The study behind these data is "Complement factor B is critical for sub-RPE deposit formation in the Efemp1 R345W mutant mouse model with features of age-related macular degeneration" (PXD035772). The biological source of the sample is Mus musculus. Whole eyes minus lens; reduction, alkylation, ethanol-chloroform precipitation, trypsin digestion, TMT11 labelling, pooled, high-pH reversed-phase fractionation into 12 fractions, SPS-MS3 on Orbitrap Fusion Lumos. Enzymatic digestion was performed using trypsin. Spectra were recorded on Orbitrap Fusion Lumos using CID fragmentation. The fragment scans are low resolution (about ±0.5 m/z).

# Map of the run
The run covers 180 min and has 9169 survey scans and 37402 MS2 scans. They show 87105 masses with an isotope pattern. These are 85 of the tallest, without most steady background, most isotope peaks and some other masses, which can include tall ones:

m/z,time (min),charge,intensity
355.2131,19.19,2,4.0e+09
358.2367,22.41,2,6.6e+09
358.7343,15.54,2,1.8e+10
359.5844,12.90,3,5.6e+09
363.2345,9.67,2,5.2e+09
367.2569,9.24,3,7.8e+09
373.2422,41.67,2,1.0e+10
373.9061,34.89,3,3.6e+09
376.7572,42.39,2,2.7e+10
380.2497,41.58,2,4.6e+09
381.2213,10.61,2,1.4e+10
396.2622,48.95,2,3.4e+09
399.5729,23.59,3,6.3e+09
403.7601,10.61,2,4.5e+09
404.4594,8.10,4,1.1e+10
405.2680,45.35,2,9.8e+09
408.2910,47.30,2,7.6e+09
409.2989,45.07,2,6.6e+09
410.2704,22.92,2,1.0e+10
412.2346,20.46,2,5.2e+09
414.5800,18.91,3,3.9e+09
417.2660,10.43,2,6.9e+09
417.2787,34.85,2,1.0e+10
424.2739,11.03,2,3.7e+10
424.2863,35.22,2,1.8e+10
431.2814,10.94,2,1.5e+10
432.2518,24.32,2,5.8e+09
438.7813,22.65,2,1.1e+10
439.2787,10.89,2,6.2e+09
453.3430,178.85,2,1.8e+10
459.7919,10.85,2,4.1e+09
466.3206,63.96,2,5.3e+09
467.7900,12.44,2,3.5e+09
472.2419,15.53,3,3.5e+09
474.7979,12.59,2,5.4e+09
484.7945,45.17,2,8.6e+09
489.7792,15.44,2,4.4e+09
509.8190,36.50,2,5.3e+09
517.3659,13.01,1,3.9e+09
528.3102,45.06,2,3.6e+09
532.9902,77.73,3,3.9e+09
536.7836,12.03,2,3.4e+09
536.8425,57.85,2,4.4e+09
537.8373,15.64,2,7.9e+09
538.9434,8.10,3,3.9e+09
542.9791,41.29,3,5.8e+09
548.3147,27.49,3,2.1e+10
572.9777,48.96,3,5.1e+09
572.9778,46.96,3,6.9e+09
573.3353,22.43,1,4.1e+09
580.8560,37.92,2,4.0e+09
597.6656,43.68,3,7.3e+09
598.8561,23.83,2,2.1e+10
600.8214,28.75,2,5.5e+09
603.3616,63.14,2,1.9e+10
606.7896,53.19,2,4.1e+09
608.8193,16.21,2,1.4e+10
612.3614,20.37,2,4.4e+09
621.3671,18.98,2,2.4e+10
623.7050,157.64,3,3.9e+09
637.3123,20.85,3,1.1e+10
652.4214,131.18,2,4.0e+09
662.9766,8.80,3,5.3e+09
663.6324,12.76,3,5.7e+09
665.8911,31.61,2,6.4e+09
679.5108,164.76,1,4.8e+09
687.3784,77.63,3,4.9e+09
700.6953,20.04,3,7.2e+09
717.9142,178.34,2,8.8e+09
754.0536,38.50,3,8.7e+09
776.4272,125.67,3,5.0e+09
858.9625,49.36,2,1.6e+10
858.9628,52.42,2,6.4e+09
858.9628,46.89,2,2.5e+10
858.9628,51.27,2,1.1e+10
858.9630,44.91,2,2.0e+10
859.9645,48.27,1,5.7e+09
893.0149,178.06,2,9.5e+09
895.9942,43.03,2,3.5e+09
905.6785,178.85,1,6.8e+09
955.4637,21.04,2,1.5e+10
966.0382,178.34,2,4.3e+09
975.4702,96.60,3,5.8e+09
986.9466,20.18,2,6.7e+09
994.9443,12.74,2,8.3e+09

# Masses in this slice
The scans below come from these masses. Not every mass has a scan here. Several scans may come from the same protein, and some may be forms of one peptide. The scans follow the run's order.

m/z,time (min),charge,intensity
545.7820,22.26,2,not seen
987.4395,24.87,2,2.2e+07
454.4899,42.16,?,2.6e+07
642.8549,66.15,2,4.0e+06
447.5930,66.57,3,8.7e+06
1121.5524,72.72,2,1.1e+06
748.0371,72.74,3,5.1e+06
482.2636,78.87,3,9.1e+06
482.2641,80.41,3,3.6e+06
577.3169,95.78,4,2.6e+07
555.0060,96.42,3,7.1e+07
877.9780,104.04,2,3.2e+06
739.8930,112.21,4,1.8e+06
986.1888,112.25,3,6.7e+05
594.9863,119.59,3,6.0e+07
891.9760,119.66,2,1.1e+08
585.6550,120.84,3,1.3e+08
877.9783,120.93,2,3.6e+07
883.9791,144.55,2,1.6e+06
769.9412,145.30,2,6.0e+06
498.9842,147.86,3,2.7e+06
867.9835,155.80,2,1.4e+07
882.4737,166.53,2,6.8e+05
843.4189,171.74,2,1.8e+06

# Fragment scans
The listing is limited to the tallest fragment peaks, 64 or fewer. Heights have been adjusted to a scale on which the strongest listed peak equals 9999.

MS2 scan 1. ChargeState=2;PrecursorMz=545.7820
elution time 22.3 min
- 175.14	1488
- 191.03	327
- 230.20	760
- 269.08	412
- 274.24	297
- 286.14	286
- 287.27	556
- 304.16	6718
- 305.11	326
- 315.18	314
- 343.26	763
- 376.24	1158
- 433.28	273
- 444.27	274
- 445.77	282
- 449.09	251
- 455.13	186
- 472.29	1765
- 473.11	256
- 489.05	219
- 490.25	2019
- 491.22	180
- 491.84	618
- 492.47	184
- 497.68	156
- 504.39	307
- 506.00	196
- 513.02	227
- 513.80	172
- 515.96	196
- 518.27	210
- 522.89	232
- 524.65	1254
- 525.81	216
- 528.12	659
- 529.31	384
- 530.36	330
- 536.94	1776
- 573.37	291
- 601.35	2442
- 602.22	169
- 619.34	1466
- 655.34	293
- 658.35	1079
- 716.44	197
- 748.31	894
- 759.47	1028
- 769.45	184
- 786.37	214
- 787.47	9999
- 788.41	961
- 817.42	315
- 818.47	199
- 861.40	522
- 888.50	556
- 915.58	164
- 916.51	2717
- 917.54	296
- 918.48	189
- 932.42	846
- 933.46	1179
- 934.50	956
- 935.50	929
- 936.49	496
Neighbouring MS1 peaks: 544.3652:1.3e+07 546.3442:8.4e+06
Assignments:
* 175.14 = y1
* 304.16 = y2
* 433.28 = y3
* 490.25 = y4
* 619.34 = y5
* 748.31 = y6
* 343.26 = b1
* 472.29 = b2
* 601.35 = b3
* 658.35 = b4
* 787.47 = b5
* 916.51 = b6
* 286.14 = y2-H2O
* 315.18 = a1
* 444.27 = a2
* 573.37 = a3
* 888.50 = a6
* 536.94 = parent-H2O(2+)
* 491.22 = y4 M+1
* 788.41 = b5 M+1
* 917.54 = b6 M+1
Proposed peptides:
#1 [+229.1629]-LEEGEER: almost certain
From: Disabled homolog 2-interacting protein (Dab2ip, Q3UHC7)

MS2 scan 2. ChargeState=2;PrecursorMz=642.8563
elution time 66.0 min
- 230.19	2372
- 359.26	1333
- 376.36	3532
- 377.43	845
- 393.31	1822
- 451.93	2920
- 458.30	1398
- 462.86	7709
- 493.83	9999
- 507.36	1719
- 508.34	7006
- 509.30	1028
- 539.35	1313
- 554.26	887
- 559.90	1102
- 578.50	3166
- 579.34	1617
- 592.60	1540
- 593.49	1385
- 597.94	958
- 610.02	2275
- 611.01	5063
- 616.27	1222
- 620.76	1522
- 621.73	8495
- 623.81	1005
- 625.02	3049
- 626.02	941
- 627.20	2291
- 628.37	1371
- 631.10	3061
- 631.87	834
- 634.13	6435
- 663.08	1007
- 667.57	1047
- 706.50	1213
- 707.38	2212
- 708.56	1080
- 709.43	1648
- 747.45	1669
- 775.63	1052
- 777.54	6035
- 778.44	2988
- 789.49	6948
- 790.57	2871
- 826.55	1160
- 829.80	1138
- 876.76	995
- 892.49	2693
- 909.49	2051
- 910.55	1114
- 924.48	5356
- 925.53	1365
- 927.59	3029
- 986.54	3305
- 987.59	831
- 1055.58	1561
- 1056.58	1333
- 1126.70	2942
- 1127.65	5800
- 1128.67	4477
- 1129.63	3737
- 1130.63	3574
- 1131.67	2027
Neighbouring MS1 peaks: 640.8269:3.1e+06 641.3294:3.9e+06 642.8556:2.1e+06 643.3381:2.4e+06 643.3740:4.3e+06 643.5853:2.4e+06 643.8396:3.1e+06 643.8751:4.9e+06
Assignments:
* 376.36 = y1
* 507.36 = y2
* 578.50 = y3
* 706.50 = y4
* 777.54 = y5
* 393.31 = b1
* 508.34 = b2
* 579.34 = b3
* 707.38 = b4
* 909.49 = b6
* 892.49 = y6 or b6-NH3
* 634.13 = parent-H2O(2+)
* 377.43 = y1 M+1
* 509.30 = b2 M+1
* 708.56 = b4 M+1
* 910.55 = b6 M+1
Proposed peptides:
#1 [+229.1629]-YDAQAMK[+229.1629]: almost certain
From: Lipid scramblase CLPTM1L (Clptm1l, Q8BXA5)

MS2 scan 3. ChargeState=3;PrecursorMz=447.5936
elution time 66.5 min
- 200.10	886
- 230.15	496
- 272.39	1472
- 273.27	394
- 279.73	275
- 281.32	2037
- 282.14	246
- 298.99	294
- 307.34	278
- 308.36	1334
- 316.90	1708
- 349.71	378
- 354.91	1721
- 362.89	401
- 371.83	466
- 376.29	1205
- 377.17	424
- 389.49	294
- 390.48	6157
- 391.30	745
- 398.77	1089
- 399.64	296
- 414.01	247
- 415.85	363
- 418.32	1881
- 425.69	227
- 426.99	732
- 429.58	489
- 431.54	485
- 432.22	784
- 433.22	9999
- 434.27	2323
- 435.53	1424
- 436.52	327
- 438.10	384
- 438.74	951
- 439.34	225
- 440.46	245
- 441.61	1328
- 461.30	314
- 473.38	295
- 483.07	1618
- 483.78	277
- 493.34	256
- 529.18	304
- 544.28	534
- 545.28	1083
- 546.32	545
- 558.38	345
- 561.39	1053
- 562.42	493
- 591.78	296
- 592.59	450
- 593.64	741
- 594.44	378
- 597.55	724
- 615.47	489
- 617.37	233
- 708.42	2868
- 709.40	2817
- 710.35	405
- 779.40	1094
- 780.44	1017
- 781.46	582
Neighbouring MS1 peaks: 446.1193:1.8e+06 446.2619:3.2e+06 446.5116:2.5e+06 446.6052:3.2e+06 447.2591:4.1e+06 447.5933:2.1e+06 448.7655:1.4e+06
Assignments:
* 376.29 = y1
* 433.22 = y2
* 561.39 = y3
* 281.32 = y3(2+)
* 316.90 = y4(2+)
* 432.22 = b2
* 545.28 = b3
* 708.42 = b4
* 354.91 = b4(2+)
* 779.40 = b5
* 390.48 = b5(2+)
* 483.07 = b7(2+)
* 544.28 = y3-NH3
* 441.61 = parent-H2O(3+)
* 377.17 = y1 M+1
* 434.27 = y2 M+1
* 562.42 = y3 M+1
Proposed peptides:
#1 [+229.1629]-DSLYAQGK[+229.1629] at M+1: highly likely
#2 [+229.1629]-SDISFWK[+229.1629]: less likely
Different peptides fit this precursor.
From: Large ribosomal subunit protein eL42 (Rpl36a, P83882)

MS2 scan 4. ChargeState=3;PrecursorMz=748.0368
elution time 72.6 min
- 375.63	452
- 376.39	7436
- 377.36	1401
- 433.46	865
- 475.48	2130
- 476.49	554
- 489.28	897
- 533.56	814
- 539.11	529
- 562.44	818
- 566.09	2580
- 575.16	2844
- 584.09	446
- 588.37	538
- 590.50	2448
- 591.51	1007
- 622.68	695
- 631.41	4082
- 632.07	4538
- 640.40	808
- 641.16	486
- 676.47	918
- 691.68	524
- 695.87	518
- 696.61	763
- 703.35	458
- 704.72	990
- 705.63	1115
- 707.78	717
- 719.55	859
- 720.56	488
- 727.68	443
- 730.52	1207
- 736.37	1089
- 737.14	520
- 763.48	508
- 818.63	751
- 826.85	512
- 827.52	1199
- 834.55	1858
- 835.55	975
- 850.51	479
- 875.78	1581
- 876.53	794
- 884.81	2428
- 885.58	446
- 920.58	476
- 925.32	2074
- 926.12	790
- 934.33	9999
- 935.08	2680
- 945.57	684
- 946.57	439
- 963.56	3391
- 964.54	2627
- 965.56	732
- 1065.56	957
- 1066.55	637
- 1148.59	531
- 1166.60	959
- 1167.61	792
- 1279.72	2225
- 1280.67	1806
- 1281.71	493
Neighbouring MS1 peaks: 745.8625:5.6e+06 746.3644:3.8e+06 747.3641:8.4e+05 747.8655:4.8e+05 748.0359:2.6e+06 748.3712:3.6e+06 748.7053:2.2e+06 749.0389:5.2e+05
Assignments:
* 376.39 = y1
* 475.48 = y2
* 590.50 = y3
* 719.55 = y4
* 834.55 = y5
* 963.56 = y6
* 676.47 = b4
* 763.48 = b5
* 850.51 = b6
* 1065.56 = b8
* 533.56 = b8(2+)
* 1166.60 = b9
* 584.09 = b9(2+)
* 1279.72 = b10
* 884.81 = b14(2+)
* 934.33 = b15(2+)
* 945.57 = y6-H2O
* 1148.59 = b9-H2O
* 377.36 = y1 M+1
* 476.49 = y2 M+1
* 591.51 = y3 M+1
* 720.56 = y4 M+1
* 835.55 = y5 M+1
* 1066.55 = b8 M+1
* 1167.61 = b9 M+1
* 1280.67 = b10 M+1
Proposed peptides:
#1 [+229.1629]-ESTESSNTTIEDEDVK[+229.1629]: almost certain
From: Calcium/calmodulin-dependent protein kinase type II subunit delta (Camk2d, Q6PHZ2)

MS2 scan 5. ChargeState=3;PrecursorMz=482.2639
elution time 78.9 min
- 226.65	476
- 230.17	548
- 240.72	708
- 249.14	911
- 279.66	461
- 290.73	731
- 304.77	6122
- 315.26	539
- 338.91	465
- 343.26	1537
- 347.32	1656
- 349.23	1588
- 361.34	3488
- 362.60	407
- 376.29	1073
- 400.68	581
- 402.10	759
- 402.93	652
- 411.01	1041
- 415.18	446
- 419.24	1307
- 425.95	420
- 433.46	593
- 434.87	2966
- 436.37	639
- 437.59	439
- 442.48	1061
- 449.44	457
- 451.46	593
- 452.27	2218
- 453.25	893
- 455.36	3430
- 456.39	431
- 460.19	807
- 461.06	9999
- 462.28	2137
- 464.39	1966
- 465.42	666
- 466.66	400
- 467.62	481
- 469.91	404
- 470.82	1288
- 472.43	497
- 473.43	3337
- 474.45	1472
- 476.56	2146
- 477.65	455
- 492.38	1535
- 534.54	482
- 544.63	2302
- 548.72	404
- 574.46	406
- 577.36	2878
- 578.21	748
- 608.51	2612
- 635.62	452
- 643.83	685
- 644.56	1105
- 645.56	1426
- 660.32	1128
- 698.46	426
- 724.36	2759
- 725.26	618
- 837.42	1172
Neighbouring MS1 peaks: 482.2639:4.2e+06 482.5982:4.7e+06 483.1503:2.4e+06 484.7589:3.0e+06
Assignments:
* 349.23 = y3
* 462.28 = y4
* 577.36 = y5
* 724.36 = y6
* 837.42 = y7
* 419.24 = y7(2+)
* 343.26 = b1
* 240.72 = b2(2+)
* 608.51 = b3
* 304.77 = b3(2+)
* 361.34 = b4(2+)
* 434.87 = b5(2+)
* 492.38 = b6(2+)
* 315.26 = a1
* 452.27 = a2
* 476.56 = parent-H2O(3+)
* 578.21 = y5 M+1
* 725.26 = y6 M+1
Proposed peptides:
#1 [+229.1629]-LHQLM[+15.9949]DLSSR: almost certain
From: Heat shock 70 kDa protein 12B (Hspa12b, Q9CZJ2)

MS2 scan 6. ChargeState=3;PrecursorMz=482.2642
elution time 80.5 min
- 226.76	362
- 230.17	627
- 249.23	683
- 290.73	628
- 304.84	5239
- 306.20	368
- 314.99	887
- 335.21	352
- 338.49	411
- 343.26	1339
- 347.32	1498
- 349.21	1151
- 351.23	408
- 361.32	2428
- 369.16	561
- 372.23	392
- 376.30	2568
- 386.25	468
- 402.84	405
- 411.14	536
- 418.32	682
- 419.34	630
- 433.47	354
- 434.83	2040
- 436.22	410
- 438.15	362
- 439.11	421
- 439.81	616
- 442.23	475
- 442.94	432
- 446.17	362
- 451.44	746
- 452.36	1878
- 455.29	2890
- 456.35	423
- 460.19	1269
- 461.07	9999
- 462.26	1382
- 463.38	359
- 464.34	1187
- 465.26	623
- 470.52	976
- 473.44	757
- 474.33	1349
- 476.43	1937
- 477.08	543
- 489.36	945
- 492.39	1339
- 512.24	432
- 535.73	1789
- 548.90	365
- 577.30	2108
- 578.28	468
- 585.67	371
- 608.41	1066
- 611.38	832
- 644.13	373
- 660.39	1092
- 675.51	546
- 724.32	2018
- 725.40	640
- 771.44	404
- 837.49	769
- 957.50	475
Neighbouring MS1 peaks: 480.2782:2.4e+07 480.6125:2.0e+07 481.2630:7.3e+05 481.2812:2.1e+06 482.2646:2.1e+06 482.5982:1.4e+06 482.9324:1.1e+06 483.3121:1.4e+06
Same precursor as scan 5, but 2 min later. Recurring here: that scan's b3(2+), b4(2+), b5(2+), b6(2+), y3, y5, y6 and y7.
Assignments:
* 349.21 = y3
* 577.30 = y5
* 724.32 = y6
* 837.49 = y7
* 343.26 = b1
* 608.41 = b3
* 304.84 = b3(2+)
* 361.32 = b4(2+)
* 434.83 = b5(2+)
* 492.39 = b6(2+)
* 548.90 = b7(2+)
* 474.33 = y8-H2O(2+)
* 452.36 = a2
* 476.43 = parent-H2O(3+)
* 578.28 = y5 M+1
* 725.40 = y6 M+1
Proposed peptides:
#1 [+229.1629]-LHQLM[+15.9949]DLSSR: almost certain
From: Heat shock 70 kDa protein 12B (Hspa12b, Q9CZJ2)

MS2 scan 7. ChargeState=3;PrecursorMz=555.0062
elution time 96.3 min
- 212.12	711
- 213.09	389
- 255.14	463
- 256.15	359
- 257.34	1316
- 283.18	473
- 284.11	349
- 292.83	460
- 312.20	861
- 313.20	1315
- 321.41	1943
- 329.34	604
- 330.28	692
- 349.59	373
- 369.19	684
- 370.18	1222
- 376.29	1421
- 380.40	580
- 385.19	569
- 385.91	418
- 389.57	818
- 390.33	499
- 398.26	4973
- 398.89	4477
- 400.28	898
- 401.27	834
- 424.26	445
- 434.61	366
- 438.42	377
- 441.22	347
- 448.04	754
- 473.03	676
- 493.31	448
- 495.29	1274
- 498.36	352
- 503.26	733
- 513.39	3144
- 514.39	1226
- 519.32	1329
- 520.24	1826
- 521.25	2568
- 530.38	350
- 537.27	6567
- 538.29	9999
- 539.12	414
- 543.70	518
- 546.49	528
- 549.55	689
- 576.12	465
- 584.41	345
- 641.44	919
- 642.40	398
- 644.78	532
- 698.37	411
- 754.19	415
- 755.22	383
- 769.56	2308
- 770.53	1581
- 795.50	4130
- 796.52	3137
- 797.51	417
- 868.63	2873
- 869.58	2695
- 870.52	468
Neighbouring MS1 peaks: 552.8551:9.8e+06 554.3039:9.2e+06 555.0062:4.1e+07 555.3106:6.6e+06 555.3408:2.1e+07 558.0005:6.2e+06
Assignments:
* 376.29 = y1
* 584.41 = y3
* 698.37 = y4
* 795.50 = y5
* 398.26 = y5(2+)
* 400.28 = b2
* 641.44 = b4
* 321.41 = b4(2+)
* 769.56 = b5
* 868.63 = b6
* 257.34 = y2(2+) or b3(2+)
* 495.29 = b3-H2O or y2-H2O
* 513.39 = y2 or b3
* 642.40 = b4 M+1
Proposed peptides:
#1 [+229.1629]-GLLQQVPNAHK[+229.1629]: almost certain
From: Kinesin-like protein KIF21A (Kif21a, Q9QXL2)

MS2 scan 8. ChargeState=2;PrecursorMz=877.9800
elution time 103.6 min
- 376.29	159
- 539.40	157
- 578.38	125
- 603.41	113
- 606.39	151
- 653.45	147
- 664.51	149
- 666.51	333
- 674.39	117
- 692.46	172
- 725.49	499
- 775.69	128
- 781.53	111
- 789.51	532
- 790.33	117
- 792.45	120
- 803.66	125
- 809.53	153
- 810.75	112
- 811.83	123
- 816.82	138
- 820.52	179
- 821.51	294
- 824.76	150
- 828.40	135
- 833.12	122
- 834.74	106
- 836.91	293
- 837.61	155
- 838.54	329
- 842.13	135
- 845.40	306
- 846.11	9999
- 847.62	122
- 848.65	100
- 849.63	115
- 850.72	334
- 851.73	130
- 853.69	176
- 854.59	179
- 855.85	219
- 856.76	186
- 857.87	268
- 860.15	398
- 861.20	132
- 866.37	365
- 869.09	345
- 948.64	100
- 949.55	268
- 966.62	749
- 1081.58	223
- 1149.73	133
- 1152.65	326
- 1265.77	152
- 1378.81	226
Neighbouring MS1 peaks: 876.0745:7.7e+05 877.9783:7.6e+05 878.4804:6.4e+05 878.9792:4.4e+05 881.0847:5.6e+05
Assignments:
* 838.54 = y5
* 966.62 = y6
* 1081.58 = y7
* 1152.65 = y8
* 1378.81 = y10
* 789.51 = b5
* 821.51 = y5-NH3
* 949.55 = y6-NH3
* 869.09 = parent-H2O(2+)
* 790.33 = b5 M+1
Proposed peptides:
#1 [+229.1629]-M[+15.9949]LLADQGQSW[+3.9949]K[+229.1629]: highly likely
From: Glutathione S-transferase P 1 (Gstp1, P19157) (or a close relative)

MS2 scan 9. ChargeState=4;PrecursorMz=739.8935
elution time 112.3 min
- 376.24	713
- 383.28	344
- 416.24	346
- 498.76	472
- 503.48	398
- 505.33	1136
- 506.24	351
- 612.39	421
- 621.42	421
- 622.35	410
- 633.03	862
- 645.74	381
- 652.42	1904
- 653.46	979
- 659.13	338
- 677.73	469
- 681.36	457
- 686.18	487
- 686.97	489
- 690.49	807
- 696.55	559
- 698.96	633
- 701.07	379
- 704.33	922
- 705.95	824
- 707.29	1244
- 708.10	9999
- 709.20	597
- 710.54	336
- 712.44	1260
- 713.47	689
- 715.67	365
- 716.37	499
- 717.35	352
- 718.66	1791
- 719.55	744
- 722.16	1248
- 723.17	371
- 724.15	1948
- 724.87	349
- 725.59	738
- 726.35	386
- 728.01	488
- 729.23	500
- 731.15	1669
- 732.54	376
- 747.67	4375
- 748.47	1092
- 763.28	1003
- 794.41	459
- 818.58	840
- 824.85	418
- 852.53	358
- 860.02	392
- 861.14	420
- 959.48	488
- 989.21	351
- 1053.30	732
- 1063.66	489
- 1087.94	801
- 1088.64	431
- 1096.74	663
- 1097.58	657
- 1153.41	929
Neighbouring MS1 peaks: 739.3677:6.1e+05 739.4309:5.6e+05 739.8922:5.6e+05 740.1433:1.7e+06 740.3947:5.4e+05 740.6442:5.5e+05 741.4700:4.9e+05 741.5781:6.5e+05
Assignments:
* 376.24 = y1
* 505.33 = y2
* 652.42 = y3
* 852.53 = y5
* 732.54 = y10(2+)
* 747.67 = b9(2+)
* 860.02 = b11(2+)
* 1096.74 = b15(2+)
* 1153.41 = b16(2+)
* 1087.94 = b15-H2O(2+) or b15-NH3(2+)
* 506.24 = y2 M+1
* 653.46 = y3 M+1
Proposed peptides:
#1 [+229.1629]-NFSQTSELK[+229.1629]PQQEESIM[+15.9949]EK[+229.1629]: almost certain
From: Nesprin-2 (Syne2, Q6ZWQ0)

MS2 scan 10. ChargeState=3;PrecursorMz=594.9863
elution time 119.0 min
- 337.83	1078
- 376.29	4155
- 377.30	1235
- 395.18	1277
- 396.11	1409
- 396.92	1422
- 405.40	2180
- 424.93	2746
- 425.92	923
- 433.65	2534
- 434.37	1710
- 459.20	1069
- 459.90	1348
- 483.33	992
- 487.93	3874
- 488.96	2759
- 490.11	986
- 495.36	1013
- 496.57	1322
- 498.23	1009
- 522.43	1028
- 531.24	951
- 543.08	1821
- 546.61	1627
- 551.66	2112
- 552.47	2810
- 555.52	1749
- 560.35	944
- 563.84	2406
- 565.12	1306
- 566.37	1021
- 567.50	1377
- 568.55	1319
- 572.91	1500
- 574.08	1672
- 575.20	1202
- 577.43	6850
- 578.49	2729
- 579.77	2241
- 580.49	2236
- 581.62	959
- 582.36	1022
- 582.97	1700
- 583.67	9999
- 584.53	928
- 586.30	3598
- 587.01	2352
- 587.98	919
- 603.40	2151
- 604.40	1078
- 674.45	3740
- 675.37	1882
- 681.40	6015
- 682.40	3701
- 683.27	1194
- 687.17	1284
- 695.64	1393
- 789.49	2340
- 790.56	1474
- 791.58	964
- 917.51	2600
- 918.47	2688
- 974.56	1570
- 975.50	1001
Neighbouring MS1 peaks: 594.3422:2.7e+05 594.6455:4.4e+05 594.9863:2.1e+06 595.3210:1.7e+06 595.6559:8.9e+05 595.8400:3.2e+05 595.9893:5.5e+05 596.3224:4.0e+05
Assignments:
* 376.29 = y1
* 681.40 = y3
* 555.52 = y7(2+)
* 603.40 = b3
* 674.45 = b4
* 789.49 = b5
* 917.51 = b6
* 974.56 = b7
* 487.93 = b7(2+)
* 586.30 = b9-H2O(2+)
* 604.40 = b3 M+1
* 675.37 = b4 M+1
* 790.56 = b5 M+1
* 975.50 = b7 M+1
Proposed peptides:
#1 [+229.1629]-M[+15.9949]LLADQGQSW[+31.9898]K[+229.1629]: highly likely
From: Glutathione S-transferase P 1 (Gstp1, P19157) (or a close relative)

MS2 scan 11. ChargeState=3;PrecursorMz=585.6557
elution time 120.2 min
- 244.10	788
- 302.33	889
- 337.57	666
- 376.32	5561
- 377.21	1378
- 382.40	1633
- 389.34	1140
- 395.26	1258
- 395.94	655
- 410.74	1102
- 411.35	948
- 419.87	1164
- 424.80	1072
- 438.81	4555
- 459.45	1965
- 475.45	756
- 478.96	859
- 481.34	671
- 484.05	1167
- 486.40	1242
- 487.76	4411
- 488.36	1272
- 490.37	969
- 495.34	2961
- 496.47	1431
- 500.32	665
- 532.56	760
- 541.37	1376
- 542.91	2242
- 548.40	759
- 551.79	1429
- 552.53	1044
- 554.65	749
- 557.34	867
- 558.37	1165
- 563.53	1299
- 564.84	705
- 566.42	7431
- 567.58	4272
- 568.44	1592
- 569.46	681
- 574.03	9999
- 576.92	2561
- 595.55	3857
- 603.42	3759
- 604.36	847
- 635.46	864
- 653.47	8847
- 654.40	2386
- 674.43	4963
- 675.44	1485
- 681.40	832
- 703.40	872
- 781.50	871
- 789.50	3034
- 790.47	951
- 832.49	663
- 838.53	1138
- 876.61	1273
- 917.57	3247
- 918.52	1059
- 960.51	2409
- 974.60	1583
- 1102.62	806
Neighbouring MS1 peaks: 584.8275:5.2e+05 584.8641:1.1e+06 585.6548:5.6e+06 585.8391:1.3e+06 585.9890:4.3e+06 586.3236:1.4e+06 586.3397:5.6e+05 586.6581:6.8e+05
Against scan 10, the neutral mass is about 27.99 Da lighter. Recurring here: scan 10's b3, b4, b5, b6, b7, b7(2+) and y1. Shifted by that mass, divided by the ion's charge: scan 10's y3 to 653.47, y7(2+) to 541.37.
Assignments:
* 376.32 = y1
* 566.42 = y2
* 653.47 = y3
* 781.50 = y4
* 838.53 = y5
* 419.87 = y5(2+)
* 484.05 = y6(2+)
* 541.37 = y7(2+)
* 576.92 = y8(2+)
* 490.37 = b2
* 603.42 = b3
* 674.43 = b4
* 789.50 = b5
* 395.26 = b5(2+)
* 917.57 = b6
* 459.45 = b6(2+)
* 974.60 = b7
* 487.76 = b7(2+)
* 1102.62 = b8
* 551.79 = b8(2+)
* 595.55 = b9(2+)
* 548.40 = y2-H2O
* 635.46 = y3-H2O
* 532.56 = y7-H2O(2+)
* 478.96 = b7-H2O(2+)
* 542.91 = b8-H2O(2+)
* 604.36 = b3 M+1
* 654.40 = y3 M+1
* 675.44 = b4 M+1
* 790.47 = b5 M+1
* 918.52 = b6 M+1
Proposed peptides:
#1 [+229.1629]-M[+15.9949]LLADQGQSW[+3.9949]K[+229.1629]: highly likely
From: Glutathione S-transferase P 1 (Gstp1, P19157) (or a close relative)

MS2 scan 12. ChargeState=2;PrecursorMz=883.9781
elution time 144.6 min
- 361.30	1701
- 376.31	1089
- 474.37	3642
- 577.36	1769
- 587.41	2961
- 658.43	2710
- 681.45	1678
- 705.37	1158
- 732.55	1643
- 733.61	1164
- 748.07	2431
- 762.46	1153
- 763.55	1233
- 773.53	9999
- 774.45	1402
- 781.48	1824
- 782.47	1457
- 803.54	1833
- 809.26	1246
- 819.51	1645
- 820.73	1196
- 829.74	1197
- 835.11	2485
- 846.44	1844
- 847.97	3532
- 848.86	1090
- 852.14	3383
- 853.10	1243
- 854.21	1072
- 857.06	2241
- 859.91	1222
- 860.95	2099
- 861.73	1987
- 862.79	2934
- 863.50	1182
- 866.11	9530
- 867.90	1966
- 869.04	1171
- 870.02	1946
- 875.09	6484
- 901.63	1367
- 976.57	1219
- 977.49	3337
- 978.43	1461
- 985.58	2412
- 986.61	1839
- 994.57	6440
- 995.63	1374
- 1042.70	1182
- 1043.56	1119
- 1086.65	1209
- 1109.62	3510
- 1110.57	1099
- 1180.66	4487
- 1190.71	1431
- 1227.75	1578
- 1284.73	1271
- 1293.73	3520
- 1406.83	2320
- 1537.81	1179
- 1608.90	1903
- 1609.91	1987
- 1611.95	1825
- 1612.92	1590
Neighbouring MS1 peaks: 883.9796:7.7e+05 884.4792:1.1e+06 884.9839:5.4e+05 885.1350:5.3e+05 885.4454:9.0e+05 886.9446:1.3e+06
Relative to scan 10, this peptide measures about 16.00 Da lighter. Shared peaks include that scan's y1 and y3. Shifted by that mass: that scan's b3 to 587.41, b4 to 658.43, b5 to 773.53, b6 to 901.63.
Assignments:
* 376.31 = y1
* 681.45 = y3
* 994.57 = y6
* 1109.62 = y7
* 1180.66 = y8
* 1293.73 = y9
* 1406.83 = y10
* 361.30 = b1
* 474.37 = b2
* 587.41 = b3
* 658.43 = b4
* 773.53 = b5
* 901.63 = b6
* 1086.65 = b8
* 577.36 = y2-NH3
* 976.57 = y6-H2O
* 875.09 = parent-H2O(2+)
* 774.45 = b5 M+1
* 995.63 = y6 M+1
* 1110.57 = y7 M+1
Proposed peptides:
#1 [+229.1629]-MLLADQGQSW[+31.9898]K[+229.1629]: highly likely
From: Glutathione S-transferase P 1 (Gstp1, P19157) (or a close relative)

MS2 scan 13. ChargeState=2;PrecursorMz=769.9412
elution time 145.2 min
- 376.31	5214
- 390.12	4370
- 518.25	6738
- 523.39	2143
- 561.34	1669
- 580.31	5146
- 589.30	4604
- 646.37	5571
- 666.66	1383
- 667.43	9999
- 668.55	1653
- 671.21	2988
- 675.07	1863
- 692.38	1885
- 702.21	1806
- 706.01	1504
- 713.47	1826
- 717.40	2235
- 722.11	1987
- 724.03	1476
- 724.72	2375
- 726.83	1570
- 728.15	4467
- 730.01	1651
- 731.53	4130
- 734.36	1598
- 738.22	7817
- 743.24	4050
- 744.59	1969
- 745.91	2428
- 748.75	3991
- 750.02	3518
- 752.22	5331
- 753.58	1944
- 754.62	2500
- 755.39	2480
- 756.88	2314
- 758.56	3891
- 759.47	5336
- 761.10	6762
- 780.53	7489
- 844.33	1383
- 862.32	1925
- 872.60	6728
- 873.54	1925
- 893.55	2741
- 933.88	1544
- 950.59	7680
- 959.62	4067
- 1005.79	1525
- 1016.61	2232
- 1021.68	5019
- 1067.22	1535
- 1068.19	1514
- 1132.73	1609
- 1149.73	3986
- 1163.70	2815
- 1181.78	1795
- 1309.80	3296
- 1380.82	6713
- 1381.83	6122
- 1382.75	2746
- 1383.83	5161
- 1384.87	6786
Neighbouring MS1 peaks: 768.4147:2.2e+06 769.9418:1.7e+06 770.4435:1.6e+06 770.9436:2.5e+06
Assignments:
* 376.31 = y1
* 523.39 = y2
* 580.31 = y3
* 667.43 = y4
* 780.53 = y5
* 893.55 = y6
* 950.59 = y7
* 1021.68 = y8
* 1149.73 = y9
* 390.12 = b1
* 518.25 = b2
* 589.30 = b3
* 646.37 = b4
* 759.47 = b5
* 872.60 = b6
* 959.62 = b7
* 1016.61 = b8
* 1163.70 = b9
* 1132.73 = y9-NH3
* 561.34 = a3
* 761.10 = parent-H2O(2+)
* 668.55 = y4 M+1
* 873.54 = b6 M+1
Proposed peptides:
#1 [+229.1629]-C[+57.0215]QAGILSGFK[+229.1629]: almost certain
From: Platelet endothelial cell adhesion molecule (Pecam1, Q08481)

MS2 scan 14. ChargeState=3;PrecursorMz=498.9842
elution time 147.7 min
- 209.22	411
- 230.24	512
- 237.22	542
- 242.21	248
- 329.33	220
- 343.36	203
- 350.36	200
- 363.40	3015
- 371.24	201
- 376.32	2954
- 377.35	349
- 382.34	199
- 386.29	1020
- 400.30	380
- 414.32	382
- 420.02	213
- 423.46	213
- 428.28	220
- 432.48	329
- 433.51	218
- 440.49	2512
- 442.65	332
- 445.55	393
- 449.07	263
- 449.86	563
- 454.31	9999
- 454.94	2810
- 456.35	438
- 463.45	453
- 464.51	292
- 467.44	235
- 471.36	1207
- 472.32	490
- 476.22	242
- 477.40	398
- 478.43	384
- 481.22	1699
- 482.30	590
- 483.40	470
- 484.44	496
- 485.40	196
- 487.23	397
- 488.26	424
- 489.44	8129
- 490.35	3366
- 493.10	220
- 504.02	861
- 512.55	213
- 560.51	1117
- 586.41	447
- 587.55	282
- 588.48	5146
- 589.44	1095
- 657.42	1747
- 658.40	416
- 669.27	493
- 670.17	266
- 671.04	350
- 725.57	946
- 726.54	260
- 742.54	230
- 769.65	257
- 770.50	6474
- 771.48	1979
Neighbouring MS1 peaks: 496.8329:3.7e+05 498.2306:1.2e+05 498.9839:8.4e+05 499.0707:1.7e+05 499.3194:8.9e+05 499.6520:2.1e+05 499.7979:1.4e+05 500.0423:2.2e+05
Assignments:
* 376.32 = y1
* 489.44 = y2
* 588.48 = y3
* 725.57 = y4
* 363.40 = y4(2+)
* 343.36 = b1
* 586.41 = b3
* 657.42 = b4
* 770.50 = b5
* 504.02 = b7(2+)
* 560.51 = b8(2+)
* 471.36 = y2-H2O
* 454.31 = b6(2+) or b2-H2O
* 377.35 = y1 M+1
* 490.35 = y2 M+1
* 589.44 = y3 M+1
* 658.40 = b4 M+1
* 726.54 = y4 M+1
* 771.48 = b5 M+1
Proposed peptides:
#1 [+229.1629]-LENALHVLK[+229.1629]: almost certain
From: Nesprin-2 (Syne2, Q6ZWQ0)

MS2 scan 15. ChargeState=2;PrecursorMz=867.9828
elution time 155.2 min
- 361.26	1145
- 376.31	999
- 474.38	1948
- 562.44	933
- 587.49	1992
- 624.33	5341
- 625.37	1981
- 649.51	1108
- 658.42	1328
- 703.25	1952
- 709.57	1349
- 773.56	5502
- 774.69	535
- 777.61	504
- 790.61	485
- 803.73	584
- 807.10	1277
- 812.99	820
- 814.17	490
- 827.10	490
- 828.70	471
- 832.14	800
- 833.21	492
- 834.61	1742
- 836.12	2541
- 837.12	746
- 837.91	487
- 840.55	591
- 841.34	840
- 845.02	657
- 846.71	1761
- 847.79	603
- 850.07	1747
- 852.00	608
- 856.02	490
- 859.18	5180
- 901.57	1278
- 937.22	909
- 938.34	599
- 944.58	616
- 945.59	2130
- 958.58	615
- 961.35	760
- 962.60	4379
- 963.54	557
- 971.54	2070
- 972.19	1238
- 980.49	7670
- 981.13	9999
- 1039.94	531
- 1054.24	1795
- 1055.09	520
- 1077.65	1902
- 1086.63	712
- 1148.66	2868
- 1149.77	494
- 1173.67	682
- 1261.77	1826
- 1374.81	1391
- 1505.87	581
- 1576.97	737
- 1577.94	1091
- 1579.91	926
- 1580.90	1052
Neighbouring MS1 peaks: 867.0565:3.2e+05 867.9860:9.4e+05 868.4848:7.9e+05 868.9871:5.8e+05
Against scan 12, the neutral mass is about 31.99 Da lighter. The peaks in common include that scan's b1, b2, b3, b4, b5, b6, b8 and y1. Shifted by that mass: that scan's y3 to 649.51, y6 to 962.60, y7 to 1077.65, y8 to 1148.66, y9 to 1261.77.
Assignments:
* 376.31 = y1
* 562.44 = y2
* 649.51 = y3
* 777.61 = y4
* 834.61 = y5
* 962.60 = y6
* 1077.65 = y7
* 1148.66 = y8
* 1261.77 = y9
* 1374.81 = y10
* 361.26 = b1
* 474.38 = b2
* 587.49 = b3
* 658.42 = b4
* 773.56 = b5
* 901.57 = b6
* 958.58 = b7
* 1086.63 = b8
* 1173.67 = b9
* 944.58 = y6-H2O
* 945.59 = y6-NH3
* 859.18 = parent-H2O(2+)
* 774.69 = b5 M+1
* 963.54 = y6 M+1
* 1149.77 = y8 M+1
Proposed peptides:
#1 [+229.1629]-MLLADQGQSWK[+229.1629]: almost certain
From: Glutathione S-transferase P 1 (Gstp1, P19157) (or a close relative)

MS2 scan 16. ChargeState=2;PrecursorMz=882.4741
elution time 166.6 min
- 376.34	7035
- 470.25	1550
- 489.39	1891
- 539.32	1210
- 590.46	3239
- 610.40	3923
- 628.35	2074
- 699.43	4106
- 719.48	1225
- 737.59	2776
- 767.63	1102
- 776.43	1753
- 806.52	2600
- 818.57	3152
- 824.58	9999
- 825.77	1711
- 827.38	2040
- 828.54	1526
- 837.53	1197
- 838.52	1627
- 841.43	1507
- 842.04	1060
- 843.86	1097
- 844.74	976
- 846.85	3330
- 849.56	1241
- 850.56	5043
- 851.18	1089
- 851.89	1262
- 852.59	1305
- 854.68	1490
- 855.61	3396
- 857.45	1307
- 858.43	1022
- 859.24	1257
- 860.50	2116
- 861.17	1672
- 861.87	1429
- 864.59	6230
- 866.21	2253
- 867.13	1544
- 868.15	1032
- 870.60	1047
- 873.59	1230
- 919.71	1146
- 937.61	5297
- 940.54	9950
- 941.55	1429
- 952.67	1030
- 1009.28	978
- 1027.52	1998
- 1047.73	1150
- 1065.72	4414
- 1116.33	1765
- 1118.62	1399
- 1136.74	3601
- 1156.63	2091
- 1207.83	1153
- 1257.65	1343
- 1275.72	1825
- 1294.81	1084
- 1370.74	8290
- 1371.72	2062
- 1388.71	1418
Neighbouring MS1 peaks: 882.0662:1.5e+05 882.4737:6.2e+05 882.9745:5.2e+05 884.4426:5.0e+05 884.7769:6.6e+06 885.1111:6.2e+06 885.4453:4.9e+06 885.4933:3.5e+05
Assignments:
* 376.34 = y1
* 489.39 = y2
* 590.46 = y3
* 737.59 = y4
* 824.58 = y5
* 937.61 = y6
* 1065.72 = y7
* 1136.74 = y8
* 1207.83 = y9
* 1294.81 = y10
* 776.43 = y12(2+)
* 470.25 = b4
* 628.35 = b6
* 699.43 = b7
* 827.38 = b8
* 940.54 = b9
* 1027.52 = b10
* 1275.72 = b12
* 1388.71 = b13
* 719.48 = y4-H2O
* 806.52 = y5-H2O
* 539.32 = b5-H2O
* 610.40 = b6-H2O
* 1156.63 = b11-H2O
* 1257.65 = b12-H2O
* 1370.74 = b13-H2O
* 873.59 = parent-H2O(2+)
* 825.77 = y5 M+1
* 941.55 = b9 M+1
Proposed peptides:
#1 [+42.0106]-AVQESAAQLSM[+15.9949]TLK[+229.1629]: almost certain
From: E3 ubiquitin-protein transferase MAEA (Maea, Q4VC33)

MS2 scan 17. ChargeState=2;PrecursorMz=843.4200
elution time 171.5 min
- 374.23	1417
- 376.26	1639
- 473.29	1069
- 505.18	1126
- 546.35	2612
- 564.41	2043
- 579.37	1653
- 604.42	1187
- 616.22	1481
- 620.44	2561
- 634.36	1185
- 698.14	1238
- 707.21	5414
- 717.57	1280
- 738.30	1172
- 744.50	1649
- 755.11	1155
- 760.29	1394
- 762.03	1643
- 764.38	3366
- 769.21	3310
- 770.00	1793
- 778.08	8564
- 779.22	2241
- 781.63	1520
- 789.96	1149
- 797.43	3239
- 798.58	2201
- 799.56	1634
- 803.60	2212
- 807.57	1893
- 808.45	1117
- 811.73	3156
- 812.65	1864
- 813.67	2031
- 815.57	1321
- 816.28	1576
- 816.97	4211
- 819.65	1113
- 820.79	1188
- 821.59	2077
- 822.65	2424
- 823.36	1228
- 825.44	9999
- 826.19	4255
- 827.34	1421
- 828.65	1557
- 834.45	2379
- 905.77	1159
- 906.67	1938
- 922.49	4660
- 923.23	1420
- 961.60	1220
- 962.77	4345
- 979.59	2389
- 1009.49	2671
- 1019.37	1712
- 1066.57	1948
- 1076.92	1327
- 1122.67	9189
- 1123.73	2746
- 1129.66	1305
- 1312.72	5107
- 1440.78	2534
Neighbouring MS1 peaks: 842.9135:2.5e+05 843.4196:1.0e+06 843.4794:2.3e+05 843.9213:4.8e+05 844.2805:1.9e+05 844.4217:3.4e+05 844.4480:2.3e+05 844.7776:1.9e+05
Assignments:
* 374.23 = y3
* 564.41 = y4
* 922.49 = y8
* 979.59 = y9
* 1066.57 = y10
* 473.29 = b2
* 620.44 = b3
* 821.59 = b6
* 1009.49 = b8
* 1122.67 = b9
* 1312.72 = b10
* 1440.78 = b11
* 546.35 = y4-H2O
* 764.38 = y6 or b5
* 834.45 = parent-H2O(2+)
* 1123.73 = b9 M+1
Proposed peptides:
#1 [+229.1629]-ENFSGGTSLW[+3.9949]QNI: highly likely
From: Calcium/calmodulin-dependent protein kinase type II subunit delta (Camk2d, Q6PHZ2)

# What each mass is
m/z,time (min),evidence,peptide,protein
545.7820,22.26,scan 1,[+229.1629]-LEEGEER,Dab2ip
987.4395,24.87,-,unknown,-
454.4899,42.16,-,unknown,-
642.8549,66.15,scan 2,[+229.1629]-YDAQAMK[+229.1629],Clptm1l
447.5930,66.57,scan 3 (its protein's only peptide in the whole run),[+229.1629]-DSLYAQGK[+229.1629] at M+1,Rpl36a (rests on one peptide)
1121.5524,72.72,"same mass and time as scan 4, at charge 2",[+229.1629]-ESTESSNTTIEDEDVK[+229.1629],Camk2d
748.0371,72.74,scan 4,[+229.1629]-ESTESSNTTIEDEDVK[+229.1629],Camk2d
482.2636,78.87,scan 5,[+229.1629]-LHQLM[+15.9949]DLSSR,Hspa12b
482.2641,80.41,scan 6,[+229.1629]-LHQLM[+15.9949]DLSSR,Hspa12b
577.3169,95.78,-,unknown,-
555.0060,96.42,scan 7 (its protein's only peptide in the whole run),[+229.1629]-GLLQQVPNAHK[+229.1629],Kif21a (rests on one peptide)
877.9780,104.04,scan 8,[+229.1629]-M[+15.9949]LLADQGQSW[+3.9949]K[+229.1629],Gstp1 (or a close relative)
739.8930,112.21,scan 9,[+229.1629]-NFSQTSELK[+229.1629]PQQEESIM[+15.9949]EK[+229.1629],Syne2
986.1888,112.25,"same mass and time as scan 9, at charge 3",[+229.1629]-NFSQTSELK[+229.1629]PQQEESIM[+15.9949]EK[+229.1629],Syne2
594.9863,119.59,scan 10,[+229.1629]-M[+15.9949]LLADQGQSW[+31.9898]K[+229.1629],Gstp1 (or a close relative)
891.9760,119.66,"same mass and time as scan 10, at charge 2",[+229.1629]-M[+15.9949]LLADQGQSW[+31.9898]K[+229.1629],Gstp1 (or a close relative)
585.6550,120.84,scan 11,[+229.1629]-M[+15.9949]LLADQGQSW[+3.9949]K[+229.1629],Gstp1 (or a close relative)
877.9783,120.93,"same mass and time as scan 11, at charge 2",[+229.1629]-M[+15.9949]LLADQGQSW[+3.9949]K[+229.1629],Gstp1 (or a close relative)
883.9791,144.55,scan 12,[+229.1629]-MLLADQGQSW[+31.9898]K[+229.1629],Gstp1 (or a close relative)
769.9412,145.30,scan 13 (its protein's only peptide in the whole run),[+229.1629]-C[+57.0215]QAGILSGFK[+229.1629],Pecam1 (rests on one peptide)
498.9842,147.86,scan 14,[+229.1629]-LENALHVLK[+229.1629],Syne2
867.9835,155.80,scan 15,[+229.1629]-MLLADQGQSWK[+229.1629],Gstp1 (or a close relative)
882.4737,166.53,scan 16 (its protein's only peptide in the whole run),[+42.0106]-AVQESAAQLSM[+15.9949]TLK[+229.1629],Maea (rests on one peptide)
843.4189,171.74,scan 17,[+229.1629]-ENFSGGTSLW[+3.9949]QNI,Camk2d

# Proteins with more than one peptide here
- Scans 4 and 17: 2 peptides of Calcium/calmodulin-dependent protein kinase type II subunit delta (Camk2d, Q6PHZ2). These scans cover residues 329-344 and 487-499 of its 499 residues.
- Scans 9 and 14: 2 peptides of Nesprin-2 (Syne2, Q6ZWQ0). These scans cover residues 1084-1102 and 3149-3157 of its 6874 residues.